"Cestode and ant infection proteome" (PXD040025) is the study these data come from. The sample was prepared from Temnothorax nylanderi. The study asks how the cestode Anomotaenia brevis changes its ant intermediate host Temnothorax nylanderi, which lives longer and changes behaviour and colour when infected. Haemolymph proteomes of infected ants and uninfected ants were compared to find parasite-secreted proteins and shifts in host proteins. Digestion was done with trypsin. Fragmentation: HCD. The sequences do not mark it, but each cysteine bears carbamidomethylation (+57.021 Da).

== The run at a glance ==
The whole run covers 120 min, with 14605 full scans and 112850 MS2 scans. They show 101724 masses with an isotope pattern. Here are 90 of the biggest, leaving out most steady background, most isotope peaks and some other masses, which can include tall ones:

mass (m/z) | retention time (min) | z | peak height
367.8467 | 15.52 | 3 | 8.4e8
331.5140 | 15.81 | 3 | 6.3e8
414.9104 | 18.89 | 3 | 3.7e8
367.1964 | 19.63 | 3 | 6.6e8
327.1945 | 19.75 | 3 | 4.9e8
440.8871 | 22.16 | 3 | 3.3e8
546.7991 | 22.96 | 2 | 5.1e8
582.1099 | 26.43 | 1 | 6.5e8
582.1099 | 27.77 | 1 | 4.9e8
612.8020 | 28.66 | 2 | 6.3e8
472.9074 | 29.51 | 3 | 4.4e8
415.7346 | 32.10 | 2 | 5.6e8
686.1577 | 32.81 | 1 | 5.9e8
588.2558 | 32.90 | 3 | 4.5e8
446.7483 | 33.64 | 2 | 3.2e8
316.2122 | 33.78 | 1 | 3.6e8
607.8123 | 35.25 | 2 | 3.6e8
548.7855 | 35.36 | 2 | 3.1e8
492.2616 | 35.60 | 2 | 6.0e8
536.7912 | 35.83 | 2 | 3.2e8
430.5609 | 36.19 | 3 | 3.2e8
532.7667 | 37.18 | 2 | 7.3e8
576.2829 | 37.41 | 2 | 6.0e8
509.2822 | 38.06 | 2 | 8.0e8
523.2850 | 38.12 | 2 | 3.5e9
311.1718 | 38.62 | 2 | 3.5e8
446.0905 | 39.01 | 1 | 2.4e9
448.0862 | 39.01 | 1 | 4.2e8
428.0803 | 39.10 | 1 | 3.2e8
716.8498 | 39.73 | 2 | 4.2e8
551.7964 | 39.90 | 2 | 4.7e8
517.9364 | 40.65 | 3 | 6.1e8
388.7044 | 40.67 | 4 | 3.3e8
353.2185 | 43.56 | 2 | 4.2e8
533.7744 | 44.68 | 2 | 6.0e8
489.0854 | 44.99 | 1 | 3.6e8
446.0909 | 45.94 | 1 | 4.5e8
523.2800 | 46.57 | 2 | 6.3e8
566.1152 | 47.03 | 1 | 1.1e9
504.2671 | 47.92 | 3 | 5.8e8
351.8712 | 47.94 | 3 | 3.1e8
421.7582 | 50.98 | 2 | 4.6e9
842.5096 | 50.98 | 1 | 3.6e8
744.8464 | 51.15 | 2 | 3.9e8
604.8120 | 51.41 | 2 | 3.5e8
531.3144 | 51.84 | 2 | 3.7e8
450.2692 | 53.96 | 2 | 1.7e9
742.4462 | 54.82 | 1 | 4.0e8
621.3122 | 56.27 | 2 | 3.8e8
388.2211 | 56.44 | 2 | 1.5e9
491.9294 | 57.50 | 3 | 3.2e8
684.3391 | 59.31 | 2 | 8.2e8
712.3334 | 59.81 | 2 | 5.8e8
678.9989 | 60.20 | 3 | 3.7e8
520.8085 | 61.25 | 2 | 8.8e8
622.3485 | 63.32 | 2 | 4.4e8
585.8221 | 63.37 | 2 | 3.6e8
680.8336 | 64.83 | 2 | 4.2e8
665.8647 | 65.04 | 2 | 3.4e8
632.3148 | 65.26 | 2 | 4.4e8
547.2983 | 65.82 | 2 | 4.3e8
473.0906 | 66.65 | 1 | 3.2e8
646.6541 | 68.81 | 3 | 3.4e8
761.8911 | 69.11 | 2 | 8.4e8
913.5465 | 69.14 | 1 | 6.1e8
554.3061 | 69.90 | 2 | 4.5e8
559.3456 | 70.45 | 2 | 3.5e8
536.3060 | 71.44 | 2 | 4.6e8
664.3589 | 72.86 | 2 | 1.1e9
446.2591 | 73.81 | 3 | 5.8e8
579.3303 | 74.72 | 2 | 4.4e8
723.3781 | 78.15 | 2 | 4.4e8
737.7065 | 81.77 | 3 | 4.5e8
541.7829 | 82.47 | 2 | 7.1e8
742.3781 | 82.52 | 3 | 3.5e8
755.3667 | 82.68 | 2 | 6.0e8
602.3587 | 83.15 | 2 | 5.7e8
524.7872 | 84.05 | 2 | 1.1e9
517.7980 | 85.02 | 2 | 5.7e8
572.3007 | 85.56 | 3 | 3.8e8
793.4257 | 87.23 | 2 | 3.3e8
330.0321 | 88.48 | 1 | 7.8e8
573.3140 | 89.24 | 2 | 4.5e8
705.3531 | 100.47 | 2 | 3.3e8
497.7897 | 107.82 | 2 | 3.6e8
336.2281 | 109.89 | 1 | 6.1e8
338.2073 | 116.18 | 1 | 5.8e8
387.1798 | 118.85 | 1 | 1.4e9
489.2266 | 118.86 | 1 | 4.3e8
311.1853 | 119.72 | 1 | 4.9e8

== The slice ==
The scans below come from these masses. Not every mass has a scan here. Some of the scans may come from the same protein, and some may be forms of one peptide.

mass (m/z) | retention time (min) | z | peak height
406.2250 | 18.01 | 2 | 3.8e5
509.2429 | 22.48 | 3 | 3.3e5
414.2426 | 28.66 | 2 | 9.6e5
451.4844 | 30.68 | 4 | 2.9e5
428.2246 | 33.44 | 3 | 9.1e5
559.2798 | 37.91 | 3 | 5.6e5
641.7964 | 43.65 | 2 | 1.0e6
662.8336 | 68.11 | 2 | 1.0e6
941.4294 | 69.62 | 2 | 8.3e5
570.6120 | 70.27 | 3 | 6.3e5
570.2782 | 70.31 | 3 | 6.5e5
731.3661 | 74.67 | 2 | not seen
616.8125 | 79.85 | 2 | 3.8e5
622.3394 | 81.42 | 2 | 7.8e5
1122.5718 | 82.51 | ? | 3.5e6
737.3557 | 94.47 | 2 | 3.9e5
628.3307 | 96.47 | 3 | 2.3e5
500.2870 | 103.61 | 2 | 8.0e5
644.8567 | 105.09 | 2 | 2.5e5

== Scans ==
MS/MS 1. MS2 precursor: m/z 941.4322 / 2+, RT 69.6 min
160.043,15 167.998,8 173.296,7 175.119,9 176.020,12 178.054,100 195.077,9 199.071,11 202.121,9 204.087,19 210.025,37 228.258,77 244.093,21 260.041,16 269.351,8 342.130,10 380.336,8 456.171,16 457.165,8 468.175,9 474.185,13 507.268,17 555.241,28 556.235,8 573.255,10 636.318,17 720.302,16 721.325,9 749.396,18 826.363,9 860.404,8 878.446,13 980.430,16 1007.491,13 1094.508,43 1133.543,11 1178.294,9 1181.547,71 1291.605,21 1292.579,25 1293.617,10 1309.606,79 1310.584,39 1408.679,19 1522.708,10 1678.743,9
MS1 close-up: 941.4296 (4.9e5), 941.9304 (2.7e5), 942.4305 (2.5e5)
Interpreted peaks:
y1 +R	175.119
y4 +NAF	507.268
y5 +E	636.318
y6 +I	749.396
y7 +E	878.446
y8 +E	1007.491
y9 +S	1094.508
y10 +S	1181.547
y11 +Q	1309.606
y12 +V	1408.679
y13 +N	1522.708
b4	474.185
b5 +V	573.255
y11-H2O	1291.605
y11-NH3	1292.579
b3-H2O	342.130
b4-H2O	456.171
b4-NH3	457.165
b5-H2O	555.241
b5-NH3	556.235
internal-EN	244.093
Best match: ETENVQSSEEIENAFR
Estimated confidence: very high, 99%
Source protein: Spectrin alpha chain isoform X2 (LOC112458600, A0A6J1Q7A0, Temnothorax curvispinosus)

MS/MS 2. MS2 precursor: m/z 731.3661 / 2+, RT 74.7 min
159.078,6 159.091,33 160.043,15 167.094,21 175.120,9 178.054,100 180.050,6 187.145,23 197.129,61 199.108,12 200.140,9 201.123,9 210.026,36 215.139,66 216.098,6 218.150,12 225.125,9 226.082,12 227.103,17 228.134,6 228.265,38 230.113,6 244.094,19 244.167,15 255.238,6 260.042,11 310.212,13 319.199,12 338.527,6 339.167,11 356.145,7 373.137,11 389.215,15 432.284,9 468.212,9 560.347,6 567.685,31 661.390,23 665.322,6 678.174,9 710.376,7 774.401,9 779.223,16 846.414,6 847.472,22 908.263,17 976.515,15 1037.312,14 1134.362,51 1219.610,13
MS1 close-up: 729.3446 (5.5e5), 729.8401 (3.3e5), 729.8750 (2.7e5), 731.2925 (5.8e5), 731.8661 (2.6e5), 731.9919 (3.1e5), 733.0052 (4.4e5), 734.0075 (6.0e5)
Interpreted peaks:
y2 +AK	218.150
y3 +T	319.199
y4 +L	432.284
y5 +Q	560.347
y6 +T	661.390
y7 +W	847.472
y8 +E	976.515
y10 +NE	1219.610
y2-H2O	200.140
y2-NH3	201.123
b2-H2O	225.125
b3-H2O	339.167
b4-H2O	468.212
a2	215.139
internal-NEE	373.137
imm(W)	159.091
Best match: EINEEWTQLTAK
Estimated confidence: very high, 99%
Source protein: Spectrin alpha chain isoform X2 (LOC112458600, A0A6J1Q7A0, Temnothorax curvispinosus)

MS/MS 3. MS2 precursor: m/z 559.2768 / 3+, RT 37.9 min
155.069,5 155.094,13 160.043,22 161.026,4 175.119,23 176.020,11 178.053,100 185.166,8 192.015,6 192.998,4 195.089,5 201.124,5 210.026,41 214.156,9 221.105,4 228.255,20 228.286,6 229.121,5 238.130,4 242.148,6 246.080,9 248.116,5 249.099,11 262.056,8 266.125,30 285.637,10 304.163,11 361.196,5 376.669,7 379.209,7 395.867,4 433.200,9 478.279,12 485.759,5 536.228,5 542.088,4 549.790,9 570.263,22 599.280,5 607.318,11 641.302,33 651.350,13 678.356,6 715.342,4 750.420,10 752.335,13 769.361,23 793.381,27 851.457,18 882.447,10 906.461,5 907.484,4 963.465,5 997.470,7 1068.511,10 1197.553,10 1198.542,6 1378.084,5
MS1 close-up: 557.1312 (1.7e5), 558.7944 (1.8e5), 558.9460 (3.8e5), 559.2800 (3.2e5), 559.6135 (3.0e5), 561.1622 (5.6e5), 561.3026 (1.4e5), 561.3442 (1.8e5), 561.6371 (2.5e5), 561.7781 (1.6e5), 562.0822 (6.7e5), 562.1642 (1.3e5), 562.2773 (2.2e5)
Interpreted peaks:
y1 +R	175.119
y2 +E	304.163
y3 +E	433.200
y4 +H	570.263
y4^2	285.637
y5 +A	641.302
y6 +Q	769.361
y7 +I	882.447
y8 +D	997.470
y9 +A	1068.511
y10 +E	1197.553
y10^2	599.280
b2 +HQ	266.125
b3 +L	379.209
b4 +V	478.279
b5 +E	607.318
b6 +A	678.356
b7 +D	793.381
b8 +I	906.461
y6-NH3	752.335
y6-NH3^2	376.669
b2-H2O	248.116
b2-NH3	249.099
b3-H2O	361.196
a2	238.130
internal-QL-CO	214.156
internal-QL	242.148
Best match: HQLVEADIQAHEER selected as M+1
Estimated confidence: high, 90%
Source protein: Spectrin alpha chain isoform X2 (LOC112458600, A0A6J1Q7A0, Temnothorax curvispinosus)

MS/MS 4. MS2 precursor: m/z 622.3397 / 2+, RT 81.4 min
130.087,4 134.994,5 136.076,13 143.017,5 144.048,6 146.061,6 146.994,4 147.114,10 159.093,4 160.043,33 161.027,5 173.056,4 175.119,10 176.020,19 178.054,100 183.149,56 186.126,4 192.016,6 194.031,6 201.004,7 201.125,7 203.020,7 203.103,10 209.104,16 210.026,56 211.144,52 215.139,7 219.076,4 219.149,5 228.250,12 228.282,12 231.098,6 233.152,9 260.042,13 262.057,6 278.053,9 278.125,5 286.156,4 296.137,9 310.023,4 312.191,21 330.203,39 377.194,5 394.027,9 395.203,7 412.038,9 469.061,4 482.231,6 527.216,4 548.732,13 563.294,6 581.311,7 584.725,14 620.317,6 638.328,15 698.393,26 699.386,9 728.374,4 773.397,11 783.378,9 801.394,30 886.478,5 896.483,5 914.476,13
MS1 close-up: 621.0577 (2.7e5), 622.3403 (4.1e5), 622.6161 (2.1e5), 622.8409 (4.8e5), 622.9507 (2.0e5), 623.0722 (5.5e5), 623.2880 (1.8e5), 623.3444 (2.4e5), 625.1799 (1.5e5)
Interpreted peaks:
y2 +LT	233.152
y3 +P	330.203
b2 +AH	209.104
b3 +S	296.137
b4 +V	395.203
b5 +S	482.231
b6 +V	581.311
b7 +G	638.328
b8 +Y	801.394
b9 +I	914.476
y2-H2O	215.139
y3-H2O	312.191
b3-H2O	278.125
b4-H2O	377.194
b6-H2O	563.294
b7-H2O	620.317
b8-H2O	783.378
a8	773.397
a9	886.478
imm(Y)	136.076
Best match: AHSVSVGYIPLT
Estimated confidence: very high, 99%
Source protein: Tryptophan--tRNA ligase, cytoplasmic (DBV15_09670, A0A4S2L8Y6, Temnothorax longispinosus)

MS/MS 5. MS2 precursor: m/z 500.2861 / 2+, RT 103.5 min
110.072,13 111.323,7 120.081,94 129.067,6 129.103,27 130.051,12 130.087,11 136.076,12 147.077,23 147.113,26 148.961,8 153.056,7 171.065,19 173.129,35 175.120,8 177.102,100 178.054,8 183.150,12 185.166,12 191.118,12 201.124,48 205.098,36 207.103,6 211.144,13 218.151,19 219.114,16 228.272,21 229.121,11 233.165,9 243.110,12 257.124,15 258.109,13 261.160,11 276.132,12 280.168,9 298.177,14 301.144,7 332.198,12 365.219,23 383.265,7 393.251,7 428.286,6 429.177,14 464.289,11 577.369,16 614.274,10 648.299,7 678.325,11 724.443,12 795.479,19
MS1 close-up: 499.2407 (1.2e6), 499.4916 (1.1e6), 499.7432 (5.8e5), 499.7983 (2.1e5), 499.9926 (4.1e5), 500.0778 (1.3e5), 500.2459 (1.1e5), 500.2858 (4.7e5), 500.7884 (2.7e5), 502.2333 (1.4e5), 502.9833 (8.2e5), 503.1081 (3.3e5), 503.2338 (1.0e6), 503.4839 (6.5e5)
Interpreted peaks:
y1 +K	147.113
y2 +A	218.151
y3 +F	365.219
y4 +V	464.289
y5 +I	577.369
y6 +F	724.443
y7 +A	795.479
b2 +GF	205.098
b3 +A	276.132
y1-H2O	129.103
y1-NH3	130.087
y2-NH3	201.124
a2	177.102
internal-FA-CO	191.118
internal-FA	219.114
internal-FI-CO	233.165
internal-FI	261.160
internal-AFI	332.198
imm(F)	120.081
Best match: GFAFIVFAK
Estimated confidence: very high, 99%
Source protein: RNA-binding protein squid-like isoform X1 (LOC112452722, A0A6J1PHP1, Temnothorax curvispinosus)

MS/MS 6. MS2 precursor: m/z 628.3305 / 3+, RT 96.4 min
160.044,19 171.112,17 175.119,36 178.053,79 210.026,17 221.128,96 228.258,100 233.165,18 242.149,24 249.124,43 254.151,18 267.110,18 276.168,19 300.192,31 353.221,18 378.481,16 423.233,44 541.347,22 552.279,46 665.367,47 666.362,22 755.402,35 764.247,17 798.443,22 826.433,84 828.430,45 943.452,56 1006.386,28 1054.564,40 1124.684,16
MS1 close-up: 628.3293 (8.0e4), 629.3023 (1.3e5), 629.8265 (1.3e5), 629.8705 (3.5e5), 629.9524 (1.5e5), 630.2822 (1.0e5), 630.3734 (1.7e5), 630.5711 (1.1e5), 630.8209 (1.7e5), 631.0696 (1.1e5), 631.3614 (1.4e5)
Interpreted peaks:
y1 +R	175.119
y2 +T	276.168
y3 +F	423.233
y4 +E	552.279
y5 +I	665.367
y6 +Y	828.430
y7 +D	943.452
b7	755.402
b8 +A	826.433
b10 +LD	1054.564
b6-H2O	666.362
a8	798.443
internal-FT-CO	221.128
internal-FT	249.124
Best match: SERPITAALDYIEFTR selected as M+1
Estimated confidence: very high, 99%
Source protein: Spectrin alpha chain isoform X2 (LOC112458600, A0A6J1Q7A0, Temnothorax curvispinosus)

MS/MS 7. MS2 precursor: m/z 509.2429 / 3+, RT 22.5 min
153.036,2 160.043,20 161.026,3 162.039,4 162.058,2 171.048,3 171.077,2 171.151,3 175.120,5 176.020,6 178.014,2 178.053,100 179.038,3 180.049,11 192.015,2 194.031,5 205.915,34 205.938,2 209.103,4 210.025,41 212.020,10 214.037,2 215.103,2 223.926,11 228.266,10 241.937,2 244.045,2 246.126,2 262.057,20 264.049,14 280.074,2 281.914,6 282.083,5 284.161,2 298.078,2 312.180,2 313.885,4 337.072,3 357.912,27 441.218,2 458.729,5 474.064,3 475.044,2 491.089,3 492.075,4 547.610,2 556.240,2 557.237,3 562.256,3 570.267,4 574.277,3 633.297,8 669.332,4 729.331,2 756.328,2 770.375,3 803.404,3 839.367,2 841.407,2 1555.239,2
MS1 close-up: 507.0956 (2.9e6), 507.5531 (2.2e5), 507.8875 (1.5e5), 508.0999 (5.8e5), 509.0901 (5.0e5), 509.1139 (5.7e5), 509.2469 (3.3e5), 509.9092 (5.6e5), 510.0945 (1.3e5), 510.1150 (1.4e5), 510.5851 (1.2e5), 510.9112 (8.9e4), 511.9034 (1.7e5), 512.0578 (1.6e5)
Interpreted peaks:
y1 +R	175.120
y2 +H	312.180
y3 +E	441.218
y4 +E	570.267
y5 +V	669.332
y6 +T	770.375
y7 +A	841.407
b2 +HA	209.103
b6	557.237
b8 +QA	756.328
b9-H2O	839.367
Best match: HAFSGGQATVEEHR
Estimated confidence: high, 90%
Source protein: Tryptophan--tRNA ligase, cytoplasmic (DBV15_09670, A0A4S2L8Y6, Temnothorax longispinosus)

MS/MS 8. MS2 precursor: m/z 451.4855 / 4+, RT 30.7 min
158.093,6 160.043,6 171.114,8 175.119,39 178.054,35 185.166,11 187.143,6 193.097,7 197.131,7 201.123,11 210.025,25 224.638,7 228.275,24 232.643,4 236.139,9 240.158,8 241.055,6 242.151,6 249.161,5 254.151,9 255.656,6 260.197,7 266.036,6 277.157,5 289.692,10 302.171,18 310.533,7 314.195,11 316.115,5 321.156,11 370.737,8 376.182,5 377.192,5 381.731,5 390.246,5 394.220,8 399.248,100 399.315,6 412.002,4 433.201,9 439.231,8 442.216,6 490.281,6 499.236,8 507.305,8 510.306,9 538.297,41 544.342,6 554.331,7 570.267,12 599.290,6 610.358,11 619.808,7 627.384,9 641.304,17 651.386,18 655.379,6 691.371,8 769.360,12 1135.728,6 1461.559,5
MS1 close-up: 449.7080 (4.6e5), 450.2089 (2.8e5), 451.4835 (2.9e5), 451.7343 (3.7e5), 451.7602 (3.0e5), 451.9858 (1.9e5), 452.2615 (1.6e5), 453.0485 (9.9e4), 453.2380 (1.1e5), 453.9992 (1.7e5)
Interpreted peaks:
y1 +R	175.119
y3 +EE	433.201
y4 +H	570.267
y5 +A	641.304
y5^2	321.156
y6 +Q	769.360
y8^2 +DI	499.236
y10^2 +EA	599.290
b3 +KHQ	394.220
b4 +L	507.305
b4^2	254.151
y1-NH3	158.093
y6-H2O^2	376.182
b3-NH3	377.192
b4-NH3	490.281
internal-EAD	316.115
Best match: KHQLVEADIQAHEER
Estimated confidence: very high, 99%
Source protein: Spectrin alpha chain isoform X2 (LOC112458600, A0A6J1Q7A0, Temnothorax curvispinosus)

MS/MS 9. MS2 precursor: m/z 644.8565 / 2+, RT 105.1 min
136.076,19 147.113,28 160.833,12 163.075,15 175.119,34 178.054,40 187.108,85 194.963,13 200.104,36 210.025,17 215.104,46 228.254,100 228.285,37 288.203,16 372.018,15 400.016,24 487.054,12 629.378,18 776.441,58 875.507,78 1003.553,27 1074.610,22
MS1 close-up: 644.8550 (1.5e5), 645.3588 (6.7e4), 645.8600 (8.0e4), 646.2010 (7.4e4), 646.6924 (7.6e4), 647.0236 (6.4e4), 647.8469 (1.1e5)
Interpreted peaks:
y1 +R	175.119
y2 +L	288.203
y5 +NNI	629.378
y6 +F	776.441
y7 +V	875.507
y8 +Q	1003.553
y9 +A	1074.610
b2 +DV	215.104
a2	187.108
internal-AQ	200.104
Best match: DVAQVFNNILR
Estimated confidence: very high, 99%
Source protein: Protein Mo25 (LOC112458430, A0A6J1Q6I4, Temnothorax curvispinosus)

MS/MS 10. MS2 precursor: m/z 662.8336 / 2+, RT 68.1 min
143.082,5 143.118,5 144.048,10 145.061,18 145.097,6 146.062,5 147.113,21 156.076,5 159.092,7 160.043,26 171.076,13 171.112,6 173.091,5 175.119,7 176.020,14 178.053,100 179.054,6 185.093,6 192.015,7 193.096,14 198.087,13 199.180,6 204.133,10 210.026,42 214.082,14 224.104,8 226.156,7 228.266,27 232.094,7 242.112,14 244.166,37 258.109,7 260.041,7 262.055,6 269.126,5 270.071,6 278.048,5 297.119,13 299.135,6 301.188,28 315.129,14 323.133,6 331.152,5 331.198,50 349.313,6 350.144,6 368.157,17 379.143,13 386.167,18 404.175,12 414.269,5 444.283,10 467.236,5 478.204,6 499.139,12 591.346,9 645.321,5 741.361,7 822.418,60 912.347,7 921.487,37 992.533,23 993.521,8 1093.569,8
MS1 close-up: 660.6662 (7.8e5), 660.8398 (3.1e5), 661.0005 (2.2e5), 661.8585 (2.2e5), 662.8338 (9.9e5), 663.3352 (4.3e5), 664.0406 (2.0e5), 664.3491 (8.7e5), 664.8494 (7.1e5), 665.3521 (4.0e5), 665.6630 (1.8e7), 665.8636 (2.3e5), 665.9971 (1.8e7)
Interpreted peaks:
y1 +K	147.113
y2 +P	244.166
y3 +S	331.198
y4 +I	444.283
y5 +F	591.346
y7 +CA	822.418
y8 +V	921.487
y9 +A	992.533
y10 +T	1093.569
b2 +SG	145.061
b3 +S	232.094
b5 +TA	404.175
y2-H2O	226.156
b3-H2O	214.082
b4-H2O	315.129
b5-H2O	386.167
internal-CAF	379.143
b2 13C	146.062
Best match: SGSTAVCAFISPK
Estimated confidence: very high, 99%
Source protein: Tryptophan--tRNA ligase, cytoplasmic (DBV15_09670, A0A4S2L8Y6, Temnothorax longispinosus)

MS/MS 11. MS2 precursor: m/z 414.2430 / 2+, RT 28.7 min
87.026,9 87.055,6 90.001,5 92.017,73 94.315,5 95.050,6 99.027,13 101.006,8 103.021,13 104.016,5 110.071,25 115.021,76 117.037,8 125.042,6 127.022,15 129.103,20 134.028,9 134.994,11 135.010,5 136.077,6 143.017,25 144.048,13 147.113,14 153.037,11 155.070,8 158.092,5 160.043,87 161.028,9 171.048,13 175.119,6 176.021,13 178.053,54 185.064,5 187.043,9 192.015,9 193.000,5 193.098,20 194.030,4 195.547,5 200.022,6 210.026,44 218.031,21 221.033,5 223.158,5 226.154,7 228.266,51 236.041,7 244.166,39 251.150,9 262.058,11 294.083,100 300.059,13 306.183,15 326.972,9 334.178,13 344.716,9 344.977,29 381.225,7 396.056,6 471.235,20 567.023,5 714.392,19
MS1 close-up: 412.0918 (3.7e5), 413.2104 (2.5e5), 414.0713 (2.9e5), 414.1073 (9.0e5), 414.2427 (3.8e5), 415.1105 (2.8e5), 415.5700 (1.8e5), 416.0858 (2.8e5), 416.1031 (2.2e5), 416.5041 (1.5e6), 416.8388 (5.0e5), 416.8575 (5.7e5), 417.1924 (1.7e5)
Interpreted peaks:
y1 +K	147.113
y2 +P	244.166
y6	714.392
b2 +LH	251.150
b4 +YG	471.235
y1-H2O	129.103
y2-H2O	226.154
a2	223.158
imm(H)	110.071
imm(Y)	136.077
Best match: LHYGLPK
Estimated confidence: moderate, 65%
Competing matches: none of these (very low, 35%)
Source protein: Methyl-CpG-binding domain protein 6-like (LOC112456886, A0A6J1Q180, Temnothorax curvispinosus), if the peptide is right

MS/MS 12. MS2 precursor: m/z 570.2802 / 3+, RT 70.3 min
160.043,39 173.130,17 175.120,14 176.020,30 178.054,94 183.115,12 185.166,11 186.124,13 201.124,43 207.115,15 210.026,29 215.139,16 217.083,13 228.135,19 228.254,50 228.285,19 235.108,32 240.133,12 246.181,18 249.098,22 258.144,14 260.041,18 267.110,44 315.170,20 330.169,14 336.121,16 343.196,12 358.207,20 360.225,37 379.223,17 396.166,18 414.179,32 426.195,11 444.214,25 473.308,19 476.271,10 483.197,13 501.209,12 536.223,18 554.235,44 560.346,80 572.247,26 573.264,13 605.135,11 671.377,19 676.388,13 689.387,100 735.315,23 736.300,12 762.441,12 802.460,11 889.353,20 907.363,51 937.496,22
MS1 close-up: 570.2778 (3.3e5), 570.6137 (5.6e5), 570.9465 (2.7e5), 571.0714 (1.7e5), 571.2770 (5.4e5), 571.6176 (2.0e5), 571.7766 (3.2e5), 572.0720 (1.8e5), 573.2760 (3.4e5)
Interpreted peaks:
y2 +VK	246.181
y3 +N	360.225
y4 +I	473.308
y5 +S	560.346
y6 +E	689.387
y7 +I	802.460
b2 +EH	267.110
b3 +F	414.179
b4 +S	501.209
b5 +A	572.247
b6 +Y	735.315
b8 +GD	907.363
y3-NH3	343.196
y6-H2O	671.377
b2-H2O	249.098
b3-H2O	396.166
b4-H2O	483.197
b5-H2O	554.235
b8-H2O	889.353
internal-SI-CO	173.130
internal-SI-H2O	183.115
internal-SI	201.124
internal-FS-CO	207.115
internal-ES	217.083
internal-IN	228.135
internal-FS	235.108
internal-SIN	315.170
internal-IES	330.169
internal-YGD	336.121
Best match: EHFSAYGDIESINVK
Estimated confidence: very high, 99%
Source protein: RNA-binding protein squid-like isoform X1 (LOC112452722, A0A6J1PHP1, Temnothorax curvispinosus)

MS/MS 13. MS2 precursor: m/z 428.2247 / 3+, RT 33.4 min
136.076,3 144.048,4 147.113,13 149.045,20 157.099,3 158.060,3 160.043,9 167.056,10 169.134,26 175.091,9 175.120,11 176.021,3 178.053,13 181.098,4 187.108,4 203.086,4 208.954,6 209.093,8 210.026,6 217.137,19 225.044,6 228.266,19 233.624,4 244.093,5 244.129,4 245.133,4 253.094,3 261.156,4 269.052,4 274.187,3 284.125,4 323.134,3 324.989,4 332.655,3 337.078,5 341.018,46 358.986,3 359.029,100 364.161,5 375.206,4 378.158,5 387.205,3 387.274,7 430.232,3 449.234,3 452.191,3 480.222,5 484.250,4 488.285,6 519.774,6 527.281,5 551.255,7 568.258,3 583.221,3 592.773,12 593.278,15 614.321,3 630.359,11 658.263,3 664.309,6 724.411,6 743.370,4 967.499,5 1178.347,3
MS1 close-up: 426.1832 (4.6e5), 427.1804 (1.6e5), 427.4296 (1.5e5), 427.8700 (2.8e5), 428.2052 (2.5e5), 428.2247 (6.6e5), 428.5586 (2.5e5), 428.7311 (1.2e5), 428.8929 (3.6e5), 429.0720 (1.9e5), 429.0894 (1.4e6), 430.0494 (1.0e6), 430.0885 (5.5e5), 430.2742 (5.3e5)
Interpreted peaks:
y1 +K	147.113
y2 +N	261.156
y3 +N	375.206
y4 +I	488.285
y6 +HV	724.411
y9 +AGD	967.499
y9^2	484.250
y10^2 +A	519.774
b2 +IM	245.133
b4 +AA	387.205
y2-NH3	244.129
a2	217.137
Best match: IMAAGDHVINNK
Estimated confidence: high, 90%
Source protein: RNA-binding protein squid-like isoform X1 (LOC112452722, A0A6J1PHP1, Temnothorax curvispinosus)

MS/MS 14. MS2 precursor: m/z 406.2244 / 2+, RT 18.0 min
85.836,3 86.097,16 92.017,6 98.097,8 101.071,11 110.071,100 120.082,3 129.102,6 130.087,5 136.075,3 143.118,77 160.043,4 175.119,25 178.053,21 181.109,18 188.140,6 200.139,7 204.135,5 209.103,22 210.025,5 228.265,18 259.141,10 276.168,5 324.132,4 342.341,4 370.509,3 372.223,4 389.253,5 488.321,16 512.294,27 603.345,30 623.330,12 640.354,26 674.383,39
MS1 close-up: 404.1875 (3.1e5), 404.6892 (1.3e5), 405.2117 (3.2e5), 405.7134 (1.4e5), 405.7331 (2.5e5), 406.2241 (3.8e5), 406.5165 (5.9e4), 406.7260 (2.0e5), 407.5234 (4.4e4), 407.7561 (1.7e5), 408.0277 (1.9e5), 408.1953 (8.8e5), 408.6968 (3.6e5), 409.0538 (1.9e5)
Interpreted peaks:
y1 +R	175.119
y2 +T	276.168
y3 +I	389.253
y4 +V	488.321
y5 +D	603.345
y6 +A	674.383
b2 +HA	209.103
b3 +D	324.132
y2-NH3	259.141
y3-NH3	372.223
a2	181.109
imm(L/I)	86.097
imm(H)	110.071
Best match: HADVITR
Estimated confidence: very high, 99%
Source protein: Spectrin alpha chain isoform X2 (LOC112458600, A0A6J1Q7A0, Temnothorax curvispinosus)

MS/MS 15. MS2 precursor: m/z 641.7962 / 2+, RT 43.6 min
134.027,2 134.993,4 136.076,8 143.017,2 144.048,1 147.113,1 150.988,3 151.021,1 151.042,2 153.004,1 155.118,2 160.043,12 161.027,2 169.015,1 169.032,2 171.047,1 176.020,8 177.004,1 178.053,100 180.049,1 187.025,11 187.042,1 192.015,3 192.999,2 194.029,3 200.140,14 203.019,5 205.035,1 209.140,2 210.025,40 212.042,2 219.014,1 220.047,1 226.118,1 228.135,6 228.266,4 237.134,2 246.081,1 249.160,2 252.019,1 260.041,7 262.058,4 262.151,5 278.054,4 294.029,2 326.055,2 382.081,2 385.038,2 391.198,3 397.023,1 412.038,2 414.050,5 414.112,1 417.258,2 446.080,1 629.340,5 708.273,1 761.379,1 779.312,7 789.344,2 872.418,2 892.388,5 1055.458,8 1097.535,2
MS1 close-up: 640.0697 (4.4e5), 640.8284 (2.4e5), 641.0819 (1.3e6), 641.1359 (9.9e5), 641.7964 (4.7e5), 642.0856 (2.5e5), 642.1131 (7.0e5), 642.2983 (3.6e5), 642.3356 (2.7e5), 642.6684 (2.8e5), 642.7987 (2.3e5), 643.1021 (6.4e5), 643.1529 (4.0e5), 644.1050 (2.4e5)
Interpreted peaks:
y2 +SR	262.151
y6	708.273
y7 +A	779.312
y8 +I	892.388
y9 +Y	1055.458
b2 +NI	228.135
b3 +Y	391.198
a2	200.140
imm(Y)	136.076
Best match: NIYIANCGDSR
Estimated confidence: very high, 99%
Source protein: Tryptophan--tRNA ligase, cytoplasmic (DBV15_09670, A0A4S2L8Y6, Temnothorax longispinosus)

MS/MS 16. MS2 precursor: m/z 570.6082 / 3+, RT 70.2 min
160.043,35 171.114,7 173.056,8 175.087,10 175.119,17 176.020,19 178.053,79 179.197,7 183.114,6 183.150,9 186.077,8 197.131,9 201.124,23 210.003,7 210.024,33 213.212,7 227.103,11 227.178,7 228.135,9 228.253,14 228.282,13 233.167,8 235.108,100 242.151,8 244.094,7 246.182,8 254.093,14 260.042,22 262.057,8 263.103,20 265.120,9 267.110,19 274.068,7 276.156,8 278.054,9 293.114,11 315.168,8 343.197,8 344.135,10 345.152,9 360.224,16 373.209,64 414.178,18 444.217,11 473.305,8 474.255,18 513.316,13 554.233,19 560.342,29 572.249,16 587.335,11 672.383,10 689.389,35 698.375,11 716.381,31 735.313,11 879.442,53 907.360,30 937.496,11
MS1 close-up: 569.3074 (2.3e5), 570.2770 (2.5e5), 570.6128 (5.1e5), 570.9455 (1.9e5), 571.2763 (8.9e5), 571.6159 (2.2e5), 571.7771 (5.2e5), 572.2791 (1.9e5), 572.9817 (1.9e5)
Interpreted peaks:
y2 +VK	246.182
y3 +N	360.224
y4 +I	473.305
y5 +S	560.342
y6 +E	689.389
b2 +EH	267.110
b3 +F	414.178
b5 +SA	572.249
b6 +Y	735.313
b8 +GD	907.360
y3-NH3	343.197
b5-H2O	554.233
internal-SIN	315.168
Best match: EHFSAYGDIESINVK selected as M+1
Estimated confidence: high, 90%
Source protein: RNA-binding protein squid-like isoform X1 (LOC112452722, A0A6J1PHP1, Temnothorax curvispinosus)

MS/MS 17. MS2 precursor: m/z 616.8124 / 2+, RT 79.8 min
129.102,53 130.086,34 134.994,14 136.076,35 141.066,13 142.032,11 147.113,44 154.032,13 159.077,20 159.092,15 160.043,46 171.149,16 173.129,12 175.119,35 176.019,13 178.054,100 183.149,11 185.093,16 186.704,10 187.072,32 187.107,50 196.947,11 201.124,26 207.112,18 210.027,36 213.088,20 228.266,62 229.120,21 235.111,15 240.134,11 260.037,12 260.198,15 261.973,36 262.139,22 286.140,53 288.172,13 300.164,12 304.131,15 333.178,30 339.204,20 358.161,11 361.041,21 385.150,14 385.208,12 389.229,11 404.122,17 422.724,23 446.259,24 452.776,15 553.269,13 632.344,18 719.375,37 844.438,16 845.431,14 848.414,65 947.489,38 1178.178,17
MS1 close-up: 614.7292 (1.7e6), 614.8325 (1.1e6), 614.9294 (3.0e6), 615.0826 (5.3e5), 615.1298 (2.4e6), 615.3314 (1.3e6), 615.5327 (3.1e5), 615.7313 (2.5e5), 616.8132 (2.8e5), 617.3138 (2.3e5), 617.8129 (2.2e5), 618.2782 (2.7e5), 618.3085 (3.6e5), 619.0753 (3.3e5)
Interpreted peaks:
y1 +K	147.113
y2 +D	262.139
y3 +A	333.178
y4 +I	446.259
y5 +W	632.344
y6 +S	719.375
y7 +E	848.414
y8 +V	947.489
b2 +AD	187.072
b3 +V	286.140
b4 +V	385.208
y1-H2O	129.102
y1-NH3	130.086
a2	159.077
imm(W)	159.092
Best match: ADVVESWIADK
Estimated confidence: very high, 99%
Source protein: Spectrin alpha chain isoform X2 (LOC112458600, A0A6J1Q7A0, Temnothorax curvispinosus)

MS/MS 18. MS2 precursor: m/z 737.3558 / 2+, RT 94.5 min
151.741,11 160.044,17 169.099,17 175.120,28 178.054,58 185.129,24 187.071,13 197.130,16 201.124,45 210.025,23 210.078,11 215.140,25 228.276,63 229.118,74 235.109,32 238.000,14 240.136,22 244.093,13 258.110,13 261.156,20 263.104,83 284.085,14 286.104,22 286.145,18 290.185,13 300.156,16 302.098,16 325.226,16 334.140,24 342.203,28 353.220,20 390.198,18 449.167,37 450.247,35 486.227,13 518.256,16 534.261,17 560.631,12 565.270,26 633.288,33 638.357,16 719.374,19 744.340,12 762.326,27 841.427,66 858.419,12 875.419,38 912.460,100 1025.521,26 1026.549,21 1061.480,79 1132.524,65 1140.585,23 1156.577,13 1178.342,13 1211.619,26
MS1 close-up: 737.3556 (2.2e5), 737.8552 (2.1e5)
Interpreted peaks:
y1 +R	175.120
y3 +FQ	450.247
y4 +D	565.270
y6 +YI	841.427
y7 +A	912.460
y9 +DI	1140.585
y10 +A	1211.619
b2 +FD	263.104
b3 +A	334.140
b4 +D	449.167
b6 +IA	633.288
a2	235.109
internal-ADI	300.156
internal-DAD	302.098
Best match: FDADIAYIDFQR
Estimated confidence: very high, 99%
Source protein: La protein homolog (LOC112467358, A0A6J1R9P0, Temnothorax curvispinosus)

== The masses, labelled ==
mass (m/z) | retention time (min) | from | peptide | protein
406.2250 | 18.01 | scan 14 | HADVITR | Spectrin alpha chain isoform X2 (A0A6J1Q7A0)
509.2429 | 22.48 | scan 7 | HAFSGGQATVEEHR | Tryptophan--tRNA ligase, cytoplasmic (A0A4S2L8Y6)
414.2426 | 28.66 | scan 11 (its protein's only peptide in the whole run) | LHYGLPK (uncertain) | Methyl-CpG-binding domain protein 6-like (A0A6J1Q180), if the peptide is right (rests on one peptide)
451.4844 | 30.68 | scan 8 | KHQLVEADIQAHEER | Spectrin alpha chain isoform X2 (A0A6J1Q7A0)
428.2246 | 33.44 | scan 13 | IMAAGDHVINNK | RNA-binding protein squid-like isoform X1 (A0A6J1PHP1)
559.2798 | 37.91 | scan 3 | HQLVEADIQAHEER selected as M+1 | Spectrin alpha chain isoform X2 (A0A6J1Q7A0)
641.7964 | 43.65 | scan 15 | NIYIANCGDSR | Tryptophan--tRNA ligase, cytoplasmic (A0A4S2L8Y6)
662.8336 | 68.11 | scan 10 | SGSTAVCAFISPK | Tryptophan--tRNA ligase, cytoplasmic (A0A4S2L8Y6)
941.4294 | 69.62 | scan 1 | ETENVQSSEEIENAFR | Spectrin alpha chain isoform X2 (A0A6J1Q7A0)
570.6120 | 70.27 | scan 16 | EHFSAYGDIESINVK selected as M+1 | RNA-binding protein squid-like isoform X1 (A0A6J1PHP1)
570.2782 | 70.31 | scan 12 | EHFSAYGDIESINVK | RNA-binding protein squid-like isoform X1 (A0A6J1PHP1)
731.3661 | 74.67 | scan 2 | EINEEWTQLTAK | Spectrin alpha chain isoform X2 (A0A6J1Q7A0)
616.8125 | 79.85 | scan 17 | ADVVESWIADK | Spectrin alpha chain isoform X2 (A0A6J1Q7A0)
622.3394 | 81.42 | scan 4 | AHSVSVGYIPLT | Tryptophan--tRNA ligase, cytoplasmic (A0A4S2L8Y6)
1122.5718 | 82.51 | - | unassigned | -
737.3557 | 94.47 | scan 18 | FDADIAYIDFQR | La protein homolog (A0A6J1R9P0)
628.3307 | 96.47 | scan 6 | SERPITAALDYIEFTR selected as M+1 | Spectrin alpha chain isoform X2 (A0A6J1Q7A0)
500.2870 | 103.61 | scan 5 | GFAFIVFAK | RNA-binding protein squid-like isoform X1 (A0A6J1PHP1)
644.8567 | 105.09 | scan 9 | DVAQVFNNILR | Protein Mo25 (A0A6J1Q6I4)

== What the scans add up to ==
- Scans 1, 2, 3, 6, 8, 14 and 17: 7 peptides of Spectrin alpha chain isoform X2 (LOC112458600, A0A6J1Q7A0, Temnothorax curvispinosus). These scans cover residues 1267-1278, 1665-1679, 1951-1961, 2024-2030, 2359-2374 and 2413-2428 of its 2433 residues.
- Scans 4, 7, 10 and 15: 4 peptides of Tryptophan--tRNA ligase, cytoplasmic (DBV15_09670, A0A4S2L8Y6, Temnothorax longispinosus). These scans cover residues 339-352, 571-594 and 831-842 of its 842 residues.
- Scans 5, 12, 13 and 16: 3 peptides of RNA-binding protein squid-like isoform X1 (LOC112452722, A0A6J1PHP1, Temnothorax curvispinosus). These scans cover residues 74-88, 98-106 and 113-124 of its 338 residues.